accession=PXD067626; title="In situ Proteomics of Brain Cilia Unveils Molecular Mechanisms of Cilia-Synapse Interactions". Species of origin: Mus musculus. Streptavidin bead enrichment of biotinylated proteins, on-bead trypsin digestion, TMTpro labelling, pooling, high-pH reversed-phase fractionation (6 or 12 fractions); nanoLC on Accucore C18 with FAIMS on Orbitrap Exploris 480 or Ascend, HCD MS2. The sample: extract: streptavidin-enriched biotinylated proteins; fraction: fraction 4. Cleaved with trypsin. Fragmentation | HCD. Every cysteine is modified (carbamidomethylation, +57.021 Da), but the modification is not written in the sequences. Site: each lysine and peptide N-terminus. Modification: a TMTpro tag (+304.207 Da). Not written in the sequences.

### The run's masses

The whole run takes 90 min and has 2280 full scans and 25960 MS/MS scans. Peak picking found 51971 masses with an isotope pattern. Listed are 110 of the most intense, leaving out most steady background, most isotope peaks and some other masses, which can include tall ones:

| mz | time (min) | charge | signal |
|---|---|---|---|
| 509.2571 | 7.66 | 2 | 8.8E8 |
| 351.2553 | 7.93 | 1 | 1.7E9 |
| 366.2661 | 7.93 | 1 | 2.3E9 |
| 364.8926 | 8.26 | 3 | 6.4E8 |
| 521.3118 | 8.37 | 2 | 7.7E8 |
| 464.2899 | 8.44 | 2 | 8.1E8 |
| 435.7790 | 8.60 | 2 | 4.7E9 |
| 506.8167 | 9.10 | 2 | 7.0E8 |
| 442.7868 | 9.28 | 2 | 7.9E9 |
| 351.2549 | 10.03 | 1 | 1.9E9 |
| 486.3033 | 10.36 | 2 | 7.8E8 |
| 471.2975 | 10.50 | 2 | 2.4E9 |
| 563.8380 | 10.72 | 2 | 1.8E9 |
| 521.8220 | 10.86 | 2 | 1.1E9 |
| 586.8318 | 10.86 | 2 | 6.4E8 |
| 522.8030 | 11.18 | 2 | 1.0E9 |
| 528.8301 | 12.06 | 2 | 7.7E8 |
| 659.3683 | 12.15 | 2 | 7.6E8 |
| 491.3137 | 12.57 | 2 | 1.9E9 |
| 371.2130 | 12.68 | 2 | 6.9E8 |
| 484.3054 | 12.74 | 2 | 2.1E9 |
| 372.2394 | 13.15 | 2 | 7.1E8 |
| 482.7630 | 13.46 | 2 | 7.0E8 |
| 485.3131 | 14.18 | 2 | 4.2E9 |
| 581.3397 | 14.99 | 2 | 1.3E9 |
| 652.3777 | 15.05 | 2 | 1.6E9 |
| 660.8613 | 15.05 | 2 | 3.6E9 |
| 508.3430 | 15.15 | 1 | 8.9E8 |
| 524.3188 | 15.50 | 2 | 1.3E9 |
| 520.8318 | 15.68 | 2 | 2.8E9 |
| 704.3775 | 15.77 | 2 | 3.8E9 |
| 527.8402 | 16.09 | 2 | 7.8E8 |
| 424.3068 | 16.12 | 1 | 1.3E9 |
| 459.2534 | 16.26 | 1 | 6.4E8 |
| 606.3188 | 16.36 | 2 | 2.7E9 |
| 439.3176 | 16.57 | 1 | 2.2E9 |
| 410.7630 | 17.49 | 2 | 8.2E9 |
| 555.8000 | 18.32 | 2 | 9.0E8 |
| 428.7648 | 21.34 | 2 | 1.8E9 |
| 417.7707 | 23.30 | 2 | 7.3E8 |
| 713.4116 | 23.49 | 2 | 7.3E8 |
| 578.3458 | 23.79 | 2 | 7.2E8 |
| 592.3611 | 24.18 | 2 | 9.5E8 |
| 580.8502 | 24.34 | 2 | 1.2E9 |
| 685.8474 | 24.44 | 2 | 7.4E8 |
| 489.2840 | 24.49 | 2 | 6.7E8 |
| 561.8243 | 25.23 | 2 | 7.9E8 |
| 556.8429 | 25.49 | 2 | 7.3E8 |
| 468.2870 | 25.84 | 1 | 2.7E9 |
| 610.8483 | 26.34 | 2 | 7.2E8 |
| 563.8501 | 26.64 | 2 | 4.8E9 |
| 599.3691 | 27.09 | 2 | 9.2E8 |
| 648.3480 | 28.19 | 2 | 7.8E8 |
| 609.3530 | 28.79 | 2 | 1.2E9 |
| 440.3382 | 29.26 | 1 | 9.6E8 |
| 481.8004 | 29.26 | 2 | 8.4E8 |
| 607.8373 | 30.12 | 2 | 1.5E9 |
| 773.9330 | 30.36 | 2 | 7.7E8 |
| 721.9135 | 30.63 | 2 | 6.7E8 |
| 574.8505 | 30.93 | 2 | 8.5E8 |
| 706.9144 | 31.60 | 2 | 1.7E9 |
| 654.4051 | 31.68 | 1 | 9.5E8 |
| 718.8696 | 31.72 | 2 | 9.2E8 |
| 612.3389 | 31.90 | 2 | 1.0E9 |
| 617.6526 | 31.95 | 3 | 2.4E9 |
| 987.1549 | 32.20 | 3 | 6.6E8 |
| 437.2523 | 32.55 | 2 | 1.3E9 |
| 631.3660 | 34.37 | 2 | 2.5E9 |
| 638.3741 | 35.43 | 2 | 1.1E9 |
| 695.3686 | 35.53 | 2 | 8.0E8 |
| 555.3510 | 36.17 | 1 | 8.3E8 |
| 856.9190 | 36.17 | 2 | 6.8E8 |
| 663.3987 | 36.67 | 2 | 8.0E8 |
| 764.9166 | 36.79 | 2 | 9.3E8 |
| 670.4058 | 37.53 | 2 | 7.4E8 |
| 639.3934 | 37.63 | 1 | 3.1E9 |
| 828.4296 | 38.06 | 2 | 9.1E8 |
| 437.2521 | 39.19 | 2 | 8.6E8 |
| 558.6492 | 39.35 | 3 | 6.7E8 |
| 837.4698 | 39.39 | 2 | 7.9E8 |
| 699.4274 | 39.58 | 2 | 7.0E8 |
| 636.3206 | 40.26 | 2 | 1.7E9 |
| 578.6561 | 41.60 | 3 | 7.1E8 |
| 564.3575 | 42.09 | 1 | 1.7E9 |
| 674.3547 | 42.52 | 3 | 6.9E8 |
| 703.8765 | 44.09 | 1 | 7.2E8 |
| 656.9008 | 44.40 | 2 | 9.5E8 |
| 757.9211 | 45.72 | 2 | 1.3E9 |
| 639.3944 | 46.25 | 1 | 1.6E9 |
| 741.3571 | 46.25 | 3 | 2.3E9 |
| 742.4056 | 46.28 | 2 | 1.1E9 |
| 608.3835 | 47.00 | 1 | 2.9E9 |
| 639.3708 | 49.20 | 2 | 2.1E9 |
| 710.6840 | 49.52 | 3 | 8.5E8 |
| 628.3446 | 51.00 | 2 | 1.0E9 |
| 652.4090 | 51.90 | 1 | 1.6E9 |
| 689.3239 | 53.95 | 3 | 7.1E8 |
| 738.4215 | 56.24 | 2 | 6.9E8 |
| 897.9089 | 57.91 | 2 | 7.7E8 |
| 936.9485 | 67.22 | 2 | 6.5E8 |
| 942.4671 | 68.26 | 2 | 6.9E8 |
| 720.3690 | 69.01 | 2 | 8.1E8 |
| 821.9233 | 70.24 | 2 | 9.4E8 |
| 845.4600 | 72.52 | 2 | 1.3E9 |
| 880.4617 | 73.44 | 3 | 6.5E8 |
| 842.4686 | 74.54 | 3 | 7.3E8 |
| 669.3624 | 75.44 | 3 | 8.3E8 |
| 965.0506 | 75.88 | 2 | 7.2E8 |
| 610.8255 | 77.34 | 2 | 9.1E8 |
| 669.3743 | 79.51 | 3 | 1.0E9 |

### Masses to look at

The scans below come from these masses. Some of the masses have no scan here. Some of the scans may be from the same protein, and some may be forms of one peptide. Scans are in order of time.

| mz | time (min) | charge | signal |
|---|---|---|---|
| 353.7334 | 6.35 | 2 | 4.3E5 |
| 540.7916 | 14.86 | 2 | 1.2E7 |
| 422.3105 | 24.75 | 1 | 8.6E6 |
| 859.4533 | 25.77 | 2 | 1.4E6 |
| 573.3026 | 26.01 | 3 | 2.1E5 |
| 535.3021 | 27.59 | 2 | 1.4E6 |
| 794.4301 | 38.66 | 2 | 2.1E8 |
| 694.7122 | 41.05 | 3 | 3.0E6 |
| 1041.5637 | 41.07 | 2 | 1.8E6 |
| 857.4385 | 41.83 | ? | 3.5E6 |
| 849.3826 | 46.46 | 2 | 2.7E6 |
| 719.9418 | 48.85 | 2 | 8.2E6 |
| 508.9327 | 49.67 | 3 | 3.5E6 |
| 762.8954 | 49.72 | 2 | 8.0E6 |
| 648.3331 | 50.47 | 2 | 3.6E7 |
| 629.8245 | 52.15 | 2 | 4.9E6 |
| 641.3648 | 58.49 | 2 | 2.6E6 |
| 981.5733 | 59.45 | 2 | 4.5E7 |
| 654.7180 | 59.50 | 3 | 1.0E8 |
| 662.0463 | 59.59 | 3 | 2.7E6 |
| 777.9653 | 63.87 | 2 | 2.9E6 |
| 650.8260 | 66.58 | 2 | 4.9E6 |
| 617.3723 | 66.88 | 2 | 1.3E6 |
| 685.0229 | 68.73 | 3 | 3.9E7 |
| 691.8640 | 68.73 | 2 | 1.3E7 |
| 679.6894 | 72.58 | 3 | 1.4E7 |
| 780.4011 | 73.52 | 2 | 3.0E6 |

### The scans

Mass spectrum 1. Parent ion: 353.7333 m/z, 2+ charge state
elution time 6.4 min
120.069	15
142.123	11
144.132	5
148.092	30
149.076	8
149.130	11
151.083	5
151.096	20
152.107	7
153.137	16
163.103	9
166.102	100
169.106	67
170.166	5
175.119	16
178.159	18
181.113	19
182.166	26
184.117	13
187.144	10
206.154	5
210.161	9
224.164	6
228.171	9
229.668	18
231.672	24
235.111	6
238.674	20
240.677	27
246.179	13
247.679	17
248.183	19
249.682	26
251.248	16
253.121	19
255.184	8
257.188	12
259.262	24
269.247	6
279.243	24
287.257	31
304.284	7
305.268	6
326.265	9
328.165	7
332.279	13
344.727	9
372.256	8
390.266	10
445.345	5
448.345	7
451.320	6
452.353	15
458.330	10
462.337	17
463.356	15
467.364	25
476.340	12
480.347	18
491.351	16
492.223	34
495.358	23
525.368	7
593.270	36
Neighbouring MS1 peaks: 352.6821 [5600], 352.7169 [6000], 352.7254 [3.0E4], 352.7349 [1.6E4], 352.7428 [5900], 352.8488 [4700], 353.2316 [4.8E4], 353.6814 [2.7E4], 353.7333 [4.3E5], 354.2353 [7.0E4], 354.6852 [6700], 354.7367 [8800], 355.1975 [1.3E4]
Assignments: no ion series assigned
Match: no reliable match

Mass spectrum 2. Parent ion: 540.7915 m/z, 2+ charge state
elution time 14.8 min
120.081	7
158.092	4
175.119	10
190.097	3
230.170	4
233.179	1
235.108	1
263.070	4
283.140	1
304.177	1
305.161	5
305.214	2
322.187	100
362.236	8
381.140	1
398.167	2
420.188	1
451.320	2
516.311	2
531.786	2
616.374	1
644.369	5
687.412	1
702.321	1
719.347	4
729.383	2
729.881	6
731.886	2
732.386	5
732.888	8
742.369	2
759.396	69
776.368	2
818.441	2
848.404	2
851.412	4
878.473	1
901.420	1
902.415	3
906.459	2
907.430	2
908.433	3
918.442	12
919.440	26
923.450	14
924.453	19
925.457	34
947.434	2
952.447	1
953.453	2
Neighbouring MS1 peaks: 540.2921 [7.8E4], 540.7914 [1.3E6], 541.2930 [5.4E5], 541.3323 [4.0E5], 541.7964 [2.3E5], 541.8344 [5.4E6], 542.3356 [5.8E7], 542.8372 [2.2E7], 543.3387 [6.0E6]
Assignments: imm F (120.081) | y1-NH3 (158.092) | y1 (175.119) | y4^2+ (283.140) | y2-H2O (304.177) | y2-NH3 (305.161) | intact tag (305.214) | y2 (322.187) | b1 (362.236) | int PGQD (398.167) | y3-NH3 (420.188) | b3 (516.311) | parent-H2O^2+ (531.786) | a4 (616.374) | b4 (644.369) | y6-NH3 (702.321) | y6 (719.347) | b5-NH3 (742.369) | b5 (759.396) | a6 (878.473) | b6 (906.459)
Match: GPGQDFR 0.95

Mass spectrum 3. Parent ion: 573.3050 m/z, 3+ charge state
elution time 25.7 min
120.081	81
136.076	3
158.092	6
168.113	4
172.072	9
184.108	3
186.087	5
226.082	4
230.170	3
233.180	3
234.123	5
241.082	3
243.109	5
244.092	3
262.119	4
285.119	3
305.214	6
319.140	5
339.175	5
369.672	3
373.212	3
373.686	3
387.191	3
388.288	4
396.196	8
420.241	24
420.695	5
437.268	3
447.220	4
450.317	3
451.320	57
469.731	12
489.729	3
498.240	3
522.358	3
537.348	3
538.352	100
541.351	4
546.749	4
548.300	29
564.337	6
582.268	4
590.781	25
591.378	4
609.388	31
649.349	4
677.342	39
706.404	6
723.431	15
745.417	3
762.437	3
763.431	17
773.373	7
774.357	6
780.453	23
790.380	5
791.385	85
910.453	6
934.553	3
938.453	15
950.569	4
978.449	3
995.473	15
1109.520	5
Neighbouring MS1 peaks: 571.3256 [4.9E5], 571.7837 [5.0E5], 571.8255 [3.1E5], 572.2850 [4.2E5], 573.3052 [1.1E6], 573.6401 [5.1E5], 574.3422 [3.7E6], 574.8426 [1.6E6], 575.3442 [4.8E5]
Assignments: imm F (120.081) | int NA-CO (158.092) | int GN (172.072) | int NA (186.087) | int EN-H2O (226.082) | int NF-CO (234.123) | int GNA (243.109) | int EN (244.092) | int NF (262.119) | intact tag (305.214) | int NFG (319.140) | b1 (420.241) | y1 (451.320) | y2 (538.352) | b2 (548.300) | y3-H2O (591.378) | y3 (609.388) | a3 (649.349) | b3 (677.342) | y4-NH3 (706.404) | y4 (723.431) | y5-H2O (762.437) | y5-NH3 (763.431) | b4-H2O (773.373) | b4-NH3 (774.357) | y5 (780.453) | b4 (791.385) | a5 (910.453) | b5 (938.453) | b6-NH3 (978.449) | b6 (995.473) | b7 (1109.520)
Match: DQENFGNASK 0.99

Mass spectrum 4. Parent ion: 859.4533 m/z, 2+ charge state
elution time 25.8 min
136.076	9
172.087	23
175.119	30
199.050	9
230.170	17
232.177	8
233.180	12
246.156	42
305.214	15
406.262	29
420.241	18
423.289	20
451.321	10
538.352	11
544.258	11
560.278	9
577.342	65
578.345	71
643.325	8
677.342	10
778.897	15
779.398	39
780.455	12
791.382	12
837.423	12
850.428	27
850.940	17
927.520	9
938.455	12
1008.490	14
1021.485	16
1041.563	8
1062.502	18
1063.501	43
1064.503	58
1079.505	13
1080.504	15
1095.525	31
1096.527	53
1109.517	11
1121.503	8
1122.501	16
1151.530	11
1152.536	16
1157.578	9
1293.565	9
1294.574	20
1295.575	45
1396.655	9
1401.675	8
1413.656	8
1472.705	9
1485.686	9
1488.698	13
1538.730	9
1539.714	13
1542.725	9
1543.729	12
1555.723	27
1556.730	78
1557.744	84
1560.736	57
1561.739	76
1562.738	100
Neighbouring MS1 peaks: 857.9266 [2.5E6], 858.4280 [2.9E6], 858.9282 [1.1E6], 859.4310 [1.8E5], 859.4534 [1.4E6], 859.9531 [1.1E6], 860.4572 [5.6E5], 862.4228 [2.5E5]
Same neutral mass as scan 3, in a different charge state and at about the same time. Shared peaks include that scan's b1, b3, b4, b5, b7, y1, y2 and y5.
Assignments: intact tag (305.214) | b1 (420.241) | y1 (451.321) | y2 (538.352) | b3 (677.342) | y5 (780.455) | b4 (791.382) | parent-NH3^2+ (850.940) | y6 (927.520) | b5 (938.455) | y7 (1041.563) | b7 (1109.517)
Match: DQENFGNASK 0.90

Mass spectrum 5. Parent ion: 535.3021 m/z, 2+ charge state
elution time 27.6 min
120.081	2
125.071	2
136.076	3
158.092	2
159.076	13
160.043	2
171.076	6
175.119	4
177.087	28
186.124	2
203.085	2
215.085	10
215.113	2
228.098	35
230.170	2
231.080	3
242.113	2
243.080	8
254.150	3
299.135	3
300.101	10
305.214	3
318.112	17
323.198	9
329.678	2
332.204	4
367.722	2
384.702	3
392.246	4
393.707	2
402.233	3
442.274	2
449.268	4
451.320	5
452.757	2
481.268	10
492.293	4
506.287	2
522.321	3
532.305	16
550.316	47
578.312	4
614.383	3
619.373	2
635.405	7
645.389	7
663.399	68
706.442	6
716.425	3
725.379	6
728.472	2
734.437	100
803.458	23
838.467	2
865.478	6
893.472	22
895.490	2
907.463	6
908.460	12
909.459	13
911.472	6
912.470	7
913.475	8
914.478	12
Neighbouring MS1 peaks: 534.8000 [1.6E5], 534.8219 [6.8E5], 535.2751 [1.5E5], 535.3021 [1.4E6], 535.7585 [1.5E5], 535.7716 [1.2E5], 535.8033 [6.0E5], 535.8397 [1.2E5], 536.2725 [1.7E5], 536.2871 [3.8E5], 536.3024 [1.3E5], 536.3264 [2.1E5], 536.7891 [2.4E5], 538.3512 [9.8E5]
Assignments: imm F (120.081) | y1-NH3 (158.092) | y1 (175.119) | y2-NH3 (215.113) | intact tag (305.214) | b1 (392.246) | y4 (492.293) | a3 (550.316) | b3 (578.312) | b4 (725.379) | b5 (838.467) | b6 (895.490)
Match: SADFLGR 0.90

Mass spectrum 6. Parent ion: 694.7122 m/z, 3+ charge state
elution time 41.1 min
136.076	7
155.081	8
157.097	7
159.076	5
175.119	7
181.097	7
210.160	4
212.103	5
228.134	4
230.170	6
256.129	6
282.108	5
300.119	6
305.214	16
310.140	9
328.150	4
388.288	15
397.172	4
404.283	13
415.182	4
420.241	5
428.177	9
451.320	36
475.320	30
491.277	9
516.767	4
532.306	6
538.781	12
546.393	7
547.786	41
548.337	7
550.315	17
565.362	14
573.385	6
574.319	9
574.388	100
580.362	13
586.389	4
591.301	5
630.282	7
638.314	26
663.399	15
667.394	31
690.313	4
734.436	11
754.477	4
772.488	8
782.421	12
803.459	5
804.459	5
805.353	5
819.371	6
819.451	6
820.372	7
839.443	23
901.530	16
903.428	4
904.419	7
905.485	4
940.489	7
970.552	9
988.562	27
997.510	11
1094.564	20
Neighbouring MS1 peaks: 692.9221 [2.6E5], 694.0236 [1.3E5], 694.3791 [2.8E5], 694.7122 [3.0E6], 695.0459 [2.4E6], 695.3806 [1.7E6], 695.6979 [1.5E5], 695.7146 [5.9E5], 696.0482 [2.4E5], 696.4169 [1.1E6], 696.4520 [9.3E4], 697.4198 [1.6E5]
Assignments: int PG (155.081) | int GT (159.076) | int PGT (256.129) | intact tag (305.214) | int PTE-H2O (310.140) | int PTE (328.150) | b1 (404.283) | int PTES (415.182) | int PGTGD (428.177) | y1 (451.320) | b2 (475.320) | y8-H2O^2+ (538.781) | a3 (546.393) | y8^2+ (547.786) | b3 (574.388) | y2 (580.362) | y9^2+ (591.301) | y3 (667.394) | b5-H2O (754.477) | b5 (772.488) | y4 (782.421) | y5 (839.443) | b6 (901.530) | y6 (940.489) | b7-H2O (970.552) | b7 (988.562) | y7 (997.510) | y8 (1094.564)
Match: VAVPTESPGTGDSEK 0.99

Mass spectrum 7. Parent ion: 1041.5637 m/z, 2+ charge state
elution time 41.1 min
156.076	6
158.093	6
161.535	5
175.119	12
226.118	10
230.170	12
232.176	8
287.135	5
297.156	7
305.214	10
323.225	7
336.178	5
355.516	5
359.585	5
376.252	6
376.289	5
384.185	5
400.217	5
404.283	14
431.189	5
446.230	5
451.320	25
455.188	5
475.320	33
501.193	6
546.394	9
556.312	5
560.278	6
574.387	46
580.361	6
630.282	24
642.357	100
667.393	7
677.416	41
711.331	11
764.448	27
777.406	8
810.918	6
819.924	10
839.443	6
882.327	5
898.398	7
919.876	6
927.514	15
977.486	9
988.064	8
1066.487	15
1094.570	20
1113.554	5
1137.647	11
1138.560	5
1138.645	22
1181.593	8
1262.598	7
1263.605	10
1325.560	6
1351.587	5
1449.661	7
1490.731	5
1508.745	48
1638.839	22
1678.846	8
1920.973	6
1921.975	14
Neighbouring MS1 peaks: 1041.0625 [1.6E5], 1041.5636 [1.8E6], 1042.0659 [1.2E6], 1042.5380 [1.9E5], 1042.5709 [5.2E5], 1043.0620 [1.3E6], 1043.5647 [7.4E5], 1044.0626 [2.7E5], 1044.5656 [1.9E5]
Same neutral mass as scan 6, at another charge and at about the same time. The peaks in common include that scan's b1, b2, b3, y1, y2, y3, y5 and y8.
Assignments: intact tag (305.214) | a1 (376.289) | b1 (404.283) | y1 (451.320) | b2 (475.320) | a3 (546.394) | b3 (574.387) | y2 (580.361) | y3 (667.393) | y5 (839.443) | y8 (1094.570) | y9 (1181.593) | y12-H2O (1490.731) | y12 (1508.745) | y14 (1678.846)
Match: VAVPTESPGTGDSEK 0.99

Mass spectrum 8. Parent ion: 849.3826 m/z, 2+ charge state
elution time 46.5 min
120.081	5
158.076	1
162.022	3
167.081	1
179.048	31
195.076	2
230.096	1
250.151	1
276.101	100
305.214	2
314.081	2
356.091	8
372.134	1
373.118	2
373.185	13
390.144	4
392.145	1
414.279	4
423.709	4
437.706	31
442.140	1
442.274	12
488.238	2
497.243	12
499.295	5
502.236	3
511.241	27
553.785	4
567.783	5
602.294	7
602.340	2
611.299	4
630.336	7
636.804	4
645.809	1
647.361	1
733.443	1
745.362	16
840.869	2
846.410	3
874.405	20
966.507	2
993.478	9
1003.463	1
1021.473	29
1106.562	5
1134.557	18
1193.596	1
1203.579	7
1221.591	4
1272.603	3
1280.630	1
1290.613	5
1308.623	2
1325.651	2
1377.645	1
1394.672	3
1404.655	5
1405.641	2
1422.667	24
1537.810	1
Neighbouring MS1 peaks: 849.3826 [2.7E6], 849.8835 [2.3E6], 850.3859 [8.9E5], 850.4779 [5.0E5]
Assignments: imm F (120.081) | y1 (179.048) | y2 (276.101) | intact tag (305.214) | y3-H2O (372.134) | y3-NH3 (373.118) | y3 (390.144) | int DEF (392.145) | a1 (414.279) | b1 (442.274) | b2 (499.295) | b6-H2O^2+ (502.236) | b6^2+ (511.241) | b7^2+ (567.783) | b8-H2O^2+ (602.294) | a3 (602.340) | b8^2+ (611.299) | b3 (630.336) | b9-H2O^2+ (645.809) | b4 (745.362) | parent-NH3^2+ (840.869) | a5 (846.410) | b5 (874.405) | a6 (993.478) | b6-H2O (1003.463) | b6 (1021.473) | a7 (1106.562) | b7 (1134.557) | a8 (1193.596) | b8-H2O (1203.579) | b8 (1221.591) | a9 (1280.630) | b9-H2O (1290.613) | b9 (1308.623) | a10 (1394.672) | b10-H2O (1404.655) | b10-NH3 (1405.641) | b10 (1422.667)
Match: HGMDEFISSNPC 0.99

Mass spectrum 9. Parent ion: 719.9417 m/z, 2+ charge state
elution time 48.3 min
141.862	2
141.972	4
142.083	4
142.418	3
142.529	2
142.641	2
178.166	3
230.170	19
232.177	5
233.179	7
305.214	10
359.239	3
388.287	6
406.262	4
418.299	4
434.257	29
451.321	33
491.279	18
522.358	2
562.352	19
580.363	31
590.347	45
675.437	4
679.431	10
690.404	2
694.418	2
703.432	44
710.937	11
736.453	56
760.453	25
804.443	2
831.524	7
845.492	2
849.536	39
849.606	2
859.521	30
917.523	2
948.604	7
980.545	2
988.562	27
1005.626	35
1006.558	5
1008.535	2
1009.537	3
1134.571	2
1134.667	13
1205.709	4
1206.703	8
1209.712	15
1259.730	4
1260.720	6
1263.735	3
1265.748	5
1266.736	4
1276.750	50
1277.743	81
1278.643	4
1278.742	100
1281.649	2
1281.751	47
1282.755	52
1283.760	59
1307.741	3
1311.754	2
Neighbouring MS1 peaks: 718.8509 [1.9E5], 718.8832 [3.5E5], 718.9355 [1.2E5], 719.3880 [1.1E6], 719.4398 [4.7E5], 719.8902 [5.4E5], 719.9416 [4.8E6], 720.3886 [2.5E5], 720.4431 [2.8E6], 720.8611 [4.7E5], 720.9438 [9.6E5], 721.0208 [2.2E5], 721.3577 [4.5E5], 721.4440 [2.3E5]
Assignments: intact tag (305.214) | a1 (406.262) | b1 (434.257) | y1 (451.321) | b2 (491.279) | a3 (562.352) | y2 (580.363) | b3 (590.347) | a4 (675.437) | y3 (679.431) | b4 (703.432) | parent-H2O^2+ (710.937) | y4 (736.453) | b5 (760.453) | y5-H2O (831.524) | y5 (849.536) | b6 (859.521) | y6 (948.604) | b7 (988.562) | y7 (1005.626)
Match: EGVLGVEK 0.99

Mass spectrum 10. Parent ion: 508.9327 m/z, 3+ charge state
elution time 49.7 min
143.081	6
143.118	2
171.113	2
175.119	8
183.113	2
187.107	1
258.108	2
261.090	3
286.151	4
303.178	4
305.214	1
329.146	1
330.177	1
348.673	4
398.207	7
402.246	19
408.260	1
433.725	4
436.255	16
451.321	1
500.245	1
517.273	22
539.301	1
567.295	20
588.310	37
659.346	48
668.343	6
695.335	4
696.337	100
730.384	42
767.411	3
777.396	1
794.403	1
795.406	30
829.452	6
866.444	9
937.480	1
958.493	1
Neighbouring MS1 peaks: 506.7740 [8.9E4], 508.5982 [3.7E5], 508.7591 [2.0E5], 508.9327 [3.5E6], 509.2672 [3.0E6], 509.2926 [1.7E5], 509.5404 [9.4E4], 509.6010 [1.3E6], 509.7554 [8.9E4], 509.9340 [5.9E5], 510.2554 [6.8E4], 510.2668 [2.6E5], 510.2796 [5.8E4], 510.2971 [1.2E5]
Assignments: int AA (143.081) | int VA-CO (143.118) | int VA (171.113) | y1 (175.119) | int AAD (258.108) | int ME (261.090) | y2-NH3 (286.151) | y2 (303.178) | intact tag (305.214) | int AAAD (329.146) | y6^2+ (330.177) | y3 (402.246) | a1 (408.260) | b1 (436.255) | y4-NH3 (500.245) | y4 (517.273) | a2 (539.301) | b2 (567.295) | y5 (588.310) | y6 (659.346) | a3 (668.343) | b3 (696.337) | y7 (730.384) | a4 (767.411) | b4-H2O (777.396) | b4 (795.406) | y8 (829.452) | b5 (866.444) | b6 (937.480) | y9 (958.493)
Match: MMEVAAADVQR 0.99

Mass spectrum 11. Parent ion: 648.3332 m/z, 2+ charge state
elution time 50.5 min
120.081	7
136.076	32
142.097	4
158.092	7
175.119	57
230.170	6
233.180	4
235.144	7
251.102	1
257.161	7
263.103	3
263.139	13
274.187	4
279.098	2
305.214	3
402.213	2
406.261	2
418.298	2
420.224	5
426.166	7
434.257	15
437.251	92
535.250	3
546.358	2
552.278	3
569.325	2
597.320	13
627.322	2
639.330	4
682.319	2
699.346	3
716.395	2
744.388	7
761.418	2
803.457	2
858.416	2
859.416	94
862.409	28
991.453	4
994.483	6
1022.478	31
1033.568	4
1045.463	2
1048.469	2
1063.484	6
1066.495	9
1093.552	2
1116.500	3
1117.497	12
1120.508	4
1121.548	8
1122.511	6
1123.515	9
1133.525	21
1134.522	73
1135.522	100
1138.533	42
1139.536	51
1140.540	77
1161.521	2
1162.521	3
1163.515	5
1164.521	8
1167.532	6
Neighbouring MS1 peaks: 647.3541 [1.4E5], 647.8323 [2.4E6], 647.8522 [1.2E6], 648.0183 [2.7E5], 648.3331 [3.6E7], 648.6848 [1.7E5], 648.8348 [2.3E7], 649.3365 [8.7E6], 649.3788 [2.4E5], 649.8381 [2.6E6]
Assignments: imm F (120.081) | imm Y (136.076) | y1-NH3 (158.092) | y1 (175.119) | int YV-CO (235.144) | int DY-CO (251.102) | y2-NH3 (257.161) | int FD (263.103) | int YV (263.139) | y2 (274.187) | int DY (279.098) | intact tag (305.214) | a1 (406.261) | y3-NH3 (420.224) | int YFD (426.166) | b1 (434.257) | y3 (437.251) | y4-NH3 (535.250) | y4 (552.278) | a2 (569.325) | b2 (597.320) | parent-H2O^2+ (639.330) | y5-NH3 (682.319) | y5 (699.346) | a3 (716.395) | b3 (744.388) | b4 (859.416) | y6 (862.409) | a5 (994.483) | b5 (1022.478) | a6 (1093.552) | b6 (1121.548)
Match: EYFDYVR 0.99

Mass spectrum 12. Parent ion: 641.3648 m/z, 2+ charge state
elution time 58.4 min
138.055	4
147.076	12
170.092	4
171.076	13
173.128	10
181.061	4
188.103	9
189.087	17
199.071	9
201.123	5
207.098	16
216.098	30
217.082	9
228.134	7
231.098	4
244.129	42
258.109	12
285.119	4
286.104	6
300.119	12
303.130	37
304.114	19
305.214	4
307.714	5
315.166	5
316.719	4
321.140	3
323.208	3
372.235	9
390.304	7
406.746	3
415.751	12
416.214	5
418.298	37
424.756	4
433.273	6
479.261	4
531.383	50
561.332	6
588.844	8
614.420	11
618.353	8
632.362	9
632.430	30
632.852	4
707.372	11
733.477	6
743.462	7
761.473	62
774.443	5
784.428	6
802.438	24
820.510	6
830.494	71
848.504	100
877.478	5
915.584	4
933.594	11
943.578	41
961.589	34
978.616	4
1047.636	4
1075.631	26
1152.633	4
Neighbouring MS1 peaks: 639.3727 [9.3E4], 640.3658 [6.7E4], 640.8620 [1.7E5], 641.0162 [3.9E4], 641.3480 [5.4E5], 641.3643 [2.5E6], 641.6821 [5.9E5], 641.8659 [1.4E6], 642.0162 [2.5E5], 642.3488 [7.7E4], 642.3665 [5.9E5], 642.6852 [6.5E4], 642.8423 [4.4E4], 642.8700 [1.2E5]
Assignments: int SL-CO (173.128) | int NT-CO (188.103) | y2-H2O (189.087) | int ES-H2O (199.071) | int SL (201.123) | y2 (207.098) | int NT (216.098) | int ES (217.082) | int LN (228.134) | int TE (231.098) | y3-H2O (303.130) | y3-NH3 (304.114) | intact tag (305.214) | int SLN (315.166) | y3 (321.140) | a1 (390.304) | y4-H2O (416.214) | b1 (418.298) | b2 (531.383) | b3-H2O (614.420) | parent-H2O^2+ (632.362) | b3 (632.430) | parent-NH3^2+ (632.852) | a4 (733.477) | b4-H2O (743.462) | b4 (761.473) | a5 (820.510) | b5-H2O (830.494) | b5 (848.504) | a6 (933.594) | b6-H2O (943.578) | b6 (961.589) | a7 (1047.636) | b7 (1075.631)
Match: IITESLNTS 0.99

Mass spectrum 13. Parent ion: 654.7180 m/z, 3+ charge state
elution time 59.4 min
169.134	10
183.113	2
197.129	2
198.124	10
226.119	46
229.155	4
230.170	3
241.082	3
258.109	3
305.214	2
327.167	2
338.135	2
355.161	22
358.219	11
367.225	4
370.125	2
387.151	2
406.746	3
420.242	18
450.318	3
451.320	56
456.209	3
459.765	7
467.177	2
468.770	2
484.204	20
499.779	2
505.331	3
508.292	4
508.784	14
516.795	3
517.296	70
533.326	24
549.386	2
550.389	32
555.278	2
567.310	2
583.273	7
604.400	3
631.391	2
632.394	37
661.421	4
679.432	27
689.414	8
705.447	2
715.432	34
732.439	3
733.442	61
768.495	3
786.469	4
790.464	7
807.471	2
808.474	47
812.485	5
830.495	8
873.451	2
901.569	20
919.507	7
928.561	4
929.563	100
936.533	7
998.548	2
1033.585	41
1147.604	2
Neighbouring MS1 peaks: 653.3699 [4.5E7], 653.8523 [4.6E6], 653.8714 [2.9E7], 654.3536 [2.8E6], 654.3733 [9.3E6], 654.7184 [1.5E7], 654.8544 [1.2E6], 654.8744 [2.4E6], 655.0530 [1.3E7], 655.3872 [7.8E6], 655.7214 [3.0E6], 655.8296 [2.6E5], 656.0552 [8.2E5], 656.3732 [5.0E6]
Assignments: int PV-CO (169.134) | int PV (197.129) | int PQ-CO (198.124) | int PQ (226.119) | int QE (258.109) | intact tag (305.214) | int PQE (355.161) | int QEE (387.151) | b1 (420.242) | y1 (451.320) | y5-H2O^2+ (459.765) | y5^2+ (468.770) | int PQEE (484.204) | a2 (505.331) | y6-H2O^2+ (508.292) | y6-NH3^2+ (508.784) | y6^2+ (517.296) | b2 (533.326) | y2 (550.389) | int PQEEV (583.273) | a3 (604.400) | b3 (632.394) | y3-H2O (661.421) | y3 (679.432) | a4 (705.447) | b4-H2O (715.432) | b4 (733.442) | y4-H2O (790.464) | y4 (808.474) | b5-H2O (812.485) | b5 (830.495) | a6 (901.569) | y5-NH3 (919.507) | b6 (929.563) | y5 (936.533) | y6 (1033.585)
Match: DIVTPVPQEEVK 0.99

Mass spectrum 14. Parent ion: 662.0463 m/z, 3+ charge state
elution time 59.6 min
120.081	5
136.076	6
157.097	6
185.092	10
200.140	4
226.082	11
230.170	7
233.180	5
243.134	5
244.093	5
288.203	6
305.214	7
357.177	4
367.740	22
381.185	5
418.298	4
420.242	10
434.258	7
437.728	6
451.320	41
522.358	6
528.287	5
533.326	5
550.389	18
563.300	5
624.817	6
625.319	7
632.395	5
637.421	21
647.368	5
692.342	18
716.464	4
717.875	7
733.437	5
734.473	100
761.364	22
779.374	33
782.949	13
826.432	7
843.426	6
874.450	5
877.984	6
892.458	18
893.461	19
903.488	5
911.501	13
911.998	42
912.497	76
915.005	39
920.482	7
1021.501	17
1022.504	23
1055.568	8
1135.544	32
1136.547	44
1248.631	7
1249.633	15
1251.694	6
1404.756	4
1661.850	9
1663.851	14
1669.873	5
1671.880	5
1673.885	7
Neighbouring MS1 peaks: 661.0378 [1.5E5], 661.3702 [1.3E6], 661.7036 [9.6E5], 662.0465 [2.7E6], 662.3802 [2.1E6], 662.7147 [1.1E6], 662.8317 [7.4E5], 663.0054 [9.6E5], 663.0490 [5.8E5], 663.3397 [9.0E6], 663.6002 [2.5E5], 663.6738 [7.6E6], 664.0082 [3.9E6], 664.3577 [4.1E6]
Assignments: intact tag (305.214) | b1 (420.242) | y1 (451.320) | y6^2+ (528.287) | b2 (533.326) | y2 (550.389) | b3 (632.395) | b4 (733.437) | y11^2+ (782.949) | y6 (1055.568) | y8 (1251.694)
Match: DIVTPVPQEEVK and a sodium ion in place of a proton (+21.982 Da), position not fixed by the fragments 0.40; alternatively another sequence or form 0.60

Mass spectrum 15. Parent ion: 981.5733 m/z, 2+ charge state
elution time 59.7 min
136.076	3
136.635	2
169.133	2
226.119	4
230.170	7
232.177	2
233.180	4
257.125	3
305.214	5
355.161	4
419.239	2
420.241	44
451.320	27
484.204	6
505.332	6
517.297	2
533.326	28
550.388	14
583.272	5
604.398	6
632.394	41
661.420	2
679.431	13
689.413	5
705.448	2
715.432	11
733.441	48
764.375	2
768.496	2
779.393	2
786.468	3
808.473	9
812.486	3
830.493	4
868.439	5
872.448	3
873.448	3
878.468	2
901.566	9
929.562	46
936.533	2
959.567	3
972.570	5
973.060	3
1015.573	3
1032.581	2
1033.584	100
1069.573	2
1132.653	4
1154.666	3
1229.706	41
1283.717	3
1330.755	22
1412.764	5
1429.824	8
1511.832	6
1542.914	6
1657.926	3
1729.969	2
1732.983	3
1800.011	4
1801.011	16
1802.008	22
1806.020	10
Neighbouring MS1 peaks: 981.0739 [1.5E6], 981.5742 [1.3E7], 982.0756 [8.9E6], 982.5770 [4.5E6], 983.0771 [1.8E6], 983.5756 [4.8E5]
Same neutral mass as scan 13, in a different charge state and at about the same time. Recurring here: that scan's b6, y1, y2, y3, y4, y5, y6 and y6^2+.
Assignments: int PQ (226.119) | intact tag (305.214) | int PQE (355.161) | b1 (420.241) | y1 (451.320) | int PQEE (484.204) | a2 (505.332) | y6^2+ (517.297) | b2 (533.326) | y2 (550.388) | int PQEEV (583.272) | a3 (604.398) | b3 (632.394) | y3-H2O (661.420) | y3 (679.431) | a4 (705.448) | b4-H2O (715.432) | b4 (733.441) | y4 (808.473) | b5-H2O (812.486) | b5 (830.493) | a6 (901.566) | b6 (929.562) | y5 (936.533) | parent-H2O^2+ (972.570) | parent-NH3^2+ (973.060) | y6-H2O (1015.573) | y6 (1033.584) | y7 (1132.653) | b8 (1154.666) | y8 (1229.706) | b9 (1283.717) | y9 (1330.755) | b10 (1412.764) | y10 (1429.824) | b11 (1511.832) | y11 (1542.914)
Match: DIVTPVPQEEVK 0.99

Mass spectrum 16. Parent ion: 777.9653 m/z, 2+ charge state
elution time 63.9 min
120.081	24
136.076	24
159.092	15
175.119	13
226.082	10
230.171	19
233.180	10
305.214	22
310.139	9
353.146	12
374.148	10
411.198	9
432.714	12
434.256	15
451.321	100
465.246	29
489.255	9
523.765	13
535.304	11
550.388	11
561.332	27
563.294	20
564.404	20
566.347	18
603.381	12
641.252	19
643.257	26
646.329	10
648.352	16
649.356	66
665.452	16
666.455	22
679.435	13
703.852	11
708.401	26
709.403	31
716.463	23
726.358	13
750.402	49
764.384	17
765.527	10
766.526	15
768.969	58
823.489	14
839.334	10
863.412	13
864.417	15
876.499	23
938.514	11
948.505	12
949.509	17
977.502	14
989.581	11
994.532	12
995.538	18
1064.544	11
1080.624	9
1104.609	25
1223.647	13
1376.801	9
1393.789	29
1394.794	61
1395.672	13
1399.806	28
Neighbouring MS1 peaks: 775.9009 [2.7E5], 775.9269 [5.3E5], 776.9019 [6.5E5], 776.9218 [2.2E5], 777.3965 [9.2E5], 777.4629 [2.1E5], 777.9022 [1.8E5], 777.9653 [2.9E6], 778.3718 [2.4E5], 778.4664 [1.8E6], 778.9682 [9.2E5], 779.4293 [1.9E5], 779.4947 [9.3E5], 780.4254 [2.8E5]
Assignments: intact tag (305.214) | y1 (451.321) | b2 (535.304) | y2 (566.347) | y3 (679.435) | b5 (876.499) | b6 (989.581) | b7 (1104.609)
Match: TELEVLDK 0.90

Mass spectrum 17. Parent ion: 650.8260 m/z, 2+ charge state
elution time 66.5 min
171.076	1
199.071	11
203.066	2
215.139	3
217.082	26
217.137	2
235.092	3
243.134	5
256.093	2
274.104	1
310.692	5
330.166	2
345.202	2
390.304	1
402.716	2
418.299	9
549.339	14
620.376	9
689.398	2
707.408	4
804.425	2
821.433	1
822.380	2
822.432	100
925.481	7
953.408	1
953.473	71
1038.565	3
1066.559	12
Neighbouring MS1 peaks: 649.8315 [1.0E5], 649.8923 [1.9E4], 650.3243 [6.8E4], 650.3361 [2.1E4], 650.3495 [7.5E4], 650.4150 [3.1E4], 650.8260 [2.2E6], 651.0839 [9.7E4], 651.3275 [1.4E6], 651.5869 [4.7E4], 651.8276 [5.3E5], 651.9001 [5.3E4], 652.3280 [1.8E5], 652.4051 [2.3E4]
Assignments: int SD (203.066) | int IE-CO (215.139) | y2-H2O (217.082) | y2 (235.092) | int IE (243.134) | int ASD-H2O (256.093) | int ASD (274.104) | y3-H2O (330.166) | a1 (390.304) | b1 (418.299) | b2 (549.339) | b3 (620.376) | b4-H2O (689.398) | b4 (707.408) | b5-H2O (804.425) | b5 (822.432) | a6 (925.481) | b6 (953.473) | a7 (1038.565) | b7 (1066.559)
Match: LMASDMIES 0.99

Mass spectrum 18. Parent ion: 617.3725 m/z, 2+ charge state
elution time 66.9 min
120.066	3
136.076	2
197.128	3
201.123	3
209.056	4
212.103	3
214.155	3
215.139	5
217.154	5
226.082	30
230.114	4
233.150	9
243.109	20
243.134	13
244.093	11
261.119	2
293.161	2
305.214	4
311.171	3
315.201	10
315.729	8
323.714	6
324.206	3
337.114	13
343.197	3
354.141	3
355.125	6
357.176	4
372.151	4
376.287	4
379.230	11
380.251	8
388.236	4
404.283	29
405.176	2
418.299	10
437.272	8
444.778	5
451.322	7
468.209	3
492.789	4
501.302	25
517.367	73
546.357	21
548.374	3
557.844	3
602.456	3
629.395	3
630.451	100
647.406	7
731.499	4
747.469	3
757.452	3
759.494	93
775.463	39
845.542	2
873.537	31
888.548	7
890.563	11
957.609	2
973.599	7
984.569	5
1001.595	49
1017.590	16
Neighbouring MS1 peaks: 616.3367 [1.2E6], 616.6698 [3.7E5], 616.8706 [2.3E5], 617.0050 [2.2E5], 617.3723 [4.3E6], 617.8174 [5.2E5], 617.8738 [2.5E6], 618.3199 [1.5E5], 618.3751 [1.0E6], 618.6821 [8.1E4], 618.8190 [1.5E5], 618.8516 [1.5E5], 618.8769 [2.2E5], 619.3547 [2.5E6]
Assignments: y1 (120.066) | y2-H2O (215.139) | int EN-H2O (226.082) | y2 (233.150) | int NQ (243.109) | int LE (243.134) | int EN (244.093) | intact tag (305.214) | y3-H2O (343.197) | int ENQ-H2O (354.141) | int LEN (357.176) | int ENQ (372.151) | a1 (376.287) | b1 (404.283) | b2 (517.367) | a3 (602.456) | b3 (630.451) | a4 (731.499) | b4 (759.494) | a5 (845.542) | b5 (873.537) | a6 (973.599) | b6-NH3 (984.569) | b6 (1001.595)
Match: VLLENQIT 0.99

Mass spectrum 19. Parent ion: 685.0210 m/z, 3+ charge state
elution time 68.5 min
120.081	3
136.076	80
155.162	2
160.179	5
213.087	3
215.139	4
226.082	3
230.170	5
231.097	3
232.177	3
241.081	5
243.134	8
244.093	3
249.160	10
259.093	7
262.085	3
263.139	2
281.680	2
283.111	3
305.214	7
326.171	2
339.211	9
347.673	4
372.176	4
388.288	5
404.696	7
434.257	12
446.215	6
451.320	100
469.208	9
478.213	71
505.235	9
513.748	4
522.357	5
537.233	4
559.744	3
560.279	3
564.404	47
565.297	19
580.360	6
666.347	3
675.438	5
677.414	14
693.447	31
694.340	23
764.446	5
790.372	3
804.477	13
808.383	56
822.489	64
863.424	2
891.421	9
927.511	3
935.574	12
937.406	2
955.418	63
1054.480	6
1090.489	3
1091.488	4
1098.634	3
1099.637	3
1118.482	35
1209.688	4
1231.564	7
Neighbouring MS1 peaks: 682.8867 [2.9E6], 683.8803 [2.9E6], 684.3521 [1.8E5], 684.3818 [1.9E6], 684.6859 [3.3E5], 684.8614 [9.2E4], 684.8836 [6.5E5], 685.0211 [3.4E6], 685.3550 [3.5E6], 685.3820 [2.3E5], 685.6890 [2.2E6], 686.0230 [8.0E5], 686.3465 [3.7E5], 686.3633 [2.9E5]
Assignments: imm Y (136.076) | int IE-CO (215.139) | int EN-H2O (226.082) | int EE-CO (231.097) | int EE-H2O (241.081) | int IE (243.134) | int EN (244.093) | int EE (259.093) | int NM[Oxidation] (262.085) | intact tag (305.214) | int IEE (372.176) | b1 (434.257) | y1 (451.320) | y2 (564.404) | b2 (565.297) | a3 (666.347) | y3-H2O (675.438) | y3 (693.447) | b3 (694.340) | b4-H2O (790.372) | y4-H2O (804.477) | b4 (808.383) | y4 (822.489) | b5-CH4SO (891.421) | y5 (935.574) | b5-H2O (937.406) | b5 (955.418) | b6-CH4SO (1054.480) | a6 (1090.489) | y6 (1098.634) | y6 iso1 (1099.637) | b6 (1118.482) | b7 (1231.564)
Match: EMENM[Oxidation]YIEELK 0.99

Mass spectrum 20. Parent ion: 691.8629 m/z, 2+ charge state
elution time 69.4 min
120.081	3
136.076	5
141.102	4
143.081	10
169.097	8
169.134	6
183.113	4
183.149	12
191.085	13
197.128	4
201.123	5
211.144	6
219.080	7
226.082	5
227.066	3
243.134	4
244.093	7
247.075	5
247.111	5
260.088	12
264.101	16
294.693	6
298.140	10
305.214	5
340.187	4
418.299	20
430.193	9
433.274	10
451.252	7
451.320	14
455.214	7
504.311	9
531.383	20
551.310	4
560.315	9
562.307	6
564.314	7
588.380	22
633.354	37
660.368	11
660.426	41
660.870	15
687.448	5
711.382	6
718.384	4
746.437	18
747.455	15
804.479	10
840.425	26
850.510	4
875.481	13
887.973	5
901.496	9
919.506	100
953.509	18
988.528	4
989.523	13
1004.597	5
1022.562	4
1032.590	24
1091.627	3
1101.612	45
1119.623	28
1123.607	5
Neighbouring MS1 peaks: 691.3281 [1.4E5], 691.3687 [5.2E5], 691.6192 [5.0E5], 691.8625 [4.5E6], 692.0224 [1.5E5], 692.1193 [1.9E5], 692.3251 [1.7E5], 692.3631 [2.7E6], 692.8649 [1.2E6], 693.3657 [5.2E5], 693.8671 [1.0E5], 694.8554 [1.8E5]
Assignments: int LS-H2O (183.113) | int SM-CO (191.085) | int LS (201.123) | int SM (219.080) | int LE (243.134) | y2-NH3 (247.075) | int SGD (260.088) | y2 (264.101) | intact tag (305.214) | b1 (418.299) | b2 (531.383) | b3 (660.426) | b4 (747.455) | b5 (804.479) | b6-H2O (901.496) | b6 (919.506) | a7 (1004.597) | b7 (1032.590) | a8 (1091.627) | b8-H2O (1101.612) | b8 (1119.623)
Match: LLESGDLSMN 0.99

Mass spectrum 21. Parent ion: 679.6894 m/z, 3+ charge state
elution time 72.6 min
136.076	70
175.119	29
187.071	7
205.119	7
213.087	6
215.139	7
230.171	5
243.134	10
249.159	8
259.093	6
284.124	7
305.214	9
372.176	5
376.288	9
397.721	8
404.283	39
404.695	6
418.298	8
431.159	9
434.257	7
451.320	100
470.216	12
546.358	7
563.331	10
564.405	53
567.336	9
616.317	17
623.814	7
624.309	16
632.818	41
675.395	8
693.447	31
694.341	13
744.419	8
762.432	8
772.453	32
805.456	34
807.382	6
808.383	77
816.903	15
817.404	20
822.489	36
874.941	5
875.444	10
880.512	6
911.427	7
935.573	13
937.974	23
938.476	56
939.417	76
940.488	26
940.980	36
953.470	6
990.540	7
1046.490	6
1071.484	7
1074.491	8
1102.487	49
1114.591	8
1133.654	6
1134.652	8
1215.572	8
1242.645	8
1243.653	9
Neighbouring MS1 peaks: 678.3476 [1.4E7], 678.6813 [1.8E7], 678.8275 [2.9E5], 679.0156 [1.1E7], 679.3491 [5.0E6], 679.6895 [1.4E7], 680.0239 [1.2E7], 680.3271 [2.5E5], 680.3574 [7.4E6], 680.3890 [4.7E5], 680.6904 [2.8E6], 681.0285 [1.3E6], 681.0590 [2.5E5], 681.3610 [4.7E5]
Against scan 19, the neutral mass is about 15.99 Da lighter. Recurring here: that scan's b1, b3, b4, y1, y2, y3, y4 and y5. Shifted by that mass: scan 19's b5 to 939.417, b6 to 1102.487, b7 to 1215.572.
Assignments: imm Y (136.076) | int IE-CO (215.139) | int IE (243.134) | int EE (259.093) | intact tag (305.214) | int IEE (372.176) | b1 (434.257) | y1 (451.320) | y2 (564.405) | y3 (693.447) | b3 (694.341) | y4-NH3 (805.456) | b4 (808.383) | y4 (822.489) | a5 (911.427) | y5 (935.573) | b5 (939.417) | a6 (1074.491) | b6 (1102.487) | b7 (1215.572)
Match: EMENMYIEELK 0.99

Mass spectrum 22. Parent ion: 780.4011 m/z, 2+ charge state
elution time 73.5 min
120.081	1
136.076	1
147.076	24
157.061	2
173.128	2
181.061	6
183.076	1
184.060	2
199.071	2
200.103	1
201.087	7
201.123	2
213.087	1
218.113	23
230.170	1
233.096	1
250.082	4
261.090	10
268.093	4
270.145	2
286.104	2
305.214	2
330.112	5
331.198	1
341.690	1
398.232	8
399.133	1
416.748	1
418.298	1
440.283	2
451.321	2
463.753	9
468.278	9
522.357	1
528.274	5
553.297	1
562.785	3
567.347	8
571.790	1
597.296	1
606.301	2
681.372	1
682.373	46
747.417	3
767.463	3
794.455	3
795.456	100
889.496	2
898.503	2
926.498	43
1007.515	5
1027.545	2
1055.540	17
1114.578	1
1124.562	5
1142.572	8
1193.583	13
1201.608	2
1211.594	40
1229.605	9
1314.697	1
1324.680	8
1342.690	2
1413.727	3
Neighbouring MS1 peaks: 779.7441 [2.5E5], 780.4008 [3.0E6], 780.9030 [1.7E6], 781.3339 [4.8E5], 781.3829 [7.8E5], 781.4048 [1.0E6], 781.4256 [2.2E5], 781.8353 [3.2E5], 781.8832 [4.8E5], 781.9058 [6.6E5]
Assignments: imm Y (136.076) | y1 (147.076) | int SI-CO (173.128) | y2-H2O (200.103) | y2-NH3 (201.087) | int SI (201.123) | y2 (218.113) | int ME-CO (233.096) | int ME (261.090) | intact tag (305.214) | y3 (331.198) | a1 (440.283) | b1 (468.278) | b2 (567.347) | b3 (682.373) | a4 (767.463) | b4 (795.456) | a5 (898.503) | b5 (926.498) | a6 (1027.545) | b6 (1055.540) | a7 (1114.578) | b7-H2O (1124.562) | b7 (1142.572) | a8 (1201.608) | b8-H2O (1211.594) | b8 (1229.605) | a9 (1314.697) | b9-H2O (1324.680) | b9 (1342.690) | b10 (1413.727)
Match: YVDLMESSIAQ 0.99

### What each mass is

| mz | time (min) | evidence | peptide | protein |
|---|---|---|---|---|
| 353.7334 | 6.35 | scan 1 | unknown | - |
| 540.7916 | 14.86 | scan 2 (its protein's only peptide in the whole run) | GPGQDFR | Ptgds (rests on one peptide) |
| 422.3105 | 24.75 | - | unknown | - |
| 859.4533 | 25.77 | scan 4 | DQENFGNASK | Itsn2 |
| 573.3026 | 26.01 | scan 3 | DQENFGNASK | Itsn2 |
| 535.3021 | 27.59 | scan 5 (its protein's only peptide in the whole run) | SADFLGR | Mctp1 (rests on one peptide) |
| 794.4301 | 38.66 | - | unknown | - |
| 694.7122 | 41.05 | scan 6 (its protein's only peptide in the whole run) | VAVPTESPGTGDSEK | Usp38 (rests on one peptide) |
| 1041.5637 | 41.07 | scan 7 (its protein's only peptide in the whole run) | VAVPTESPGTGDSEK | Usp38 (rests on one peptide) |
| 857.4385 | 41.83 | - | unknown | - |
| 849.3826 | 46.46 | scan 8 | HGMDEFISSNPC | Cadps |
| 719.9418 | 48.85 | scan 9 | EGVLGVEK | Ap3d1 |
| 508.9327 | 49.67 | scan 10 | MMEVAAADVQR | Cndp2 |
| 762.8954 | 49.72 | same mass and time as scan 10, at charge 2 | MMEVAAADVQR | Cndp2 |
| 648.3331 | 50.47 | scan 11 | EYFDYVR | Phyhipl |
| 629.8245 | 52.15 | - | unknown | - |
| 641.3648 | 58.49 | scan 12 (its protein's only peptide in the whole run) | IITESLNTS | Csad (rests on one peptide) |
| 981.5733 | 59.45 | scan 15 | DIVTPVPQEEVK | Cadps |
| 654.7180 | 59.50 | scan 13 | DIVTPVPQEEVK | Cadps |
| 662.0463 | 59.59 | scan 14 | DIVTPVPQEEVK, carrying a sodium ion in place of a proton (+21.982 Da) at an undetermined site (only a guess) | Cadps, if the peptide is right |
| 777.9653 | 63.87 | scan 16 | TELEVLDK | Itsn2 |
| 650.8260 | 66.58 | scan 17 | LMASDMIES | Cadps |
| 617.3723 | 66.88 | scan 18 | VLLENQIT | Cadps |
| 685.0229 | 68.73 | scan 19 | EMENM[Oxidation]YIEELK | Cadps |
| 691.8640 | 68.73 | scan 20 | LLESGDLSMN | Ap3d1 |
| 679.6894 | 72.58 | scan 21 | EMENMYIEELK | Cadps |
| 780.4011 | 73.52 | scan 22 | YVDLMESSIAQ | Cadps |

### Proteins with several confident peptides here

- Scans 3, 4 and 16: 2 peptides of Intersectin-2 (Itsn2, Q9Z0R6). These scans cover residues 522-529 and 999-1008 of its 1659 residues.
- Scans 8, 13, 15, 17, 18, 19, 21 and 22: 6 peptides of Calcium-dependent secretion activator 1 (Cadps, Q80TJ1). These scans cover residues 332-342, 665-676, 790-797, 826-837, 986-996 and 1100-1108 of its 1355 residues. Scan 14 may belong here too.
- Scans 9 and 20: 2 peptides of AP-3 complex subunit delta-1 (Ap3d1, O54774). These scans cover residues 829-836 and 1107-1116 of its 1199 residues.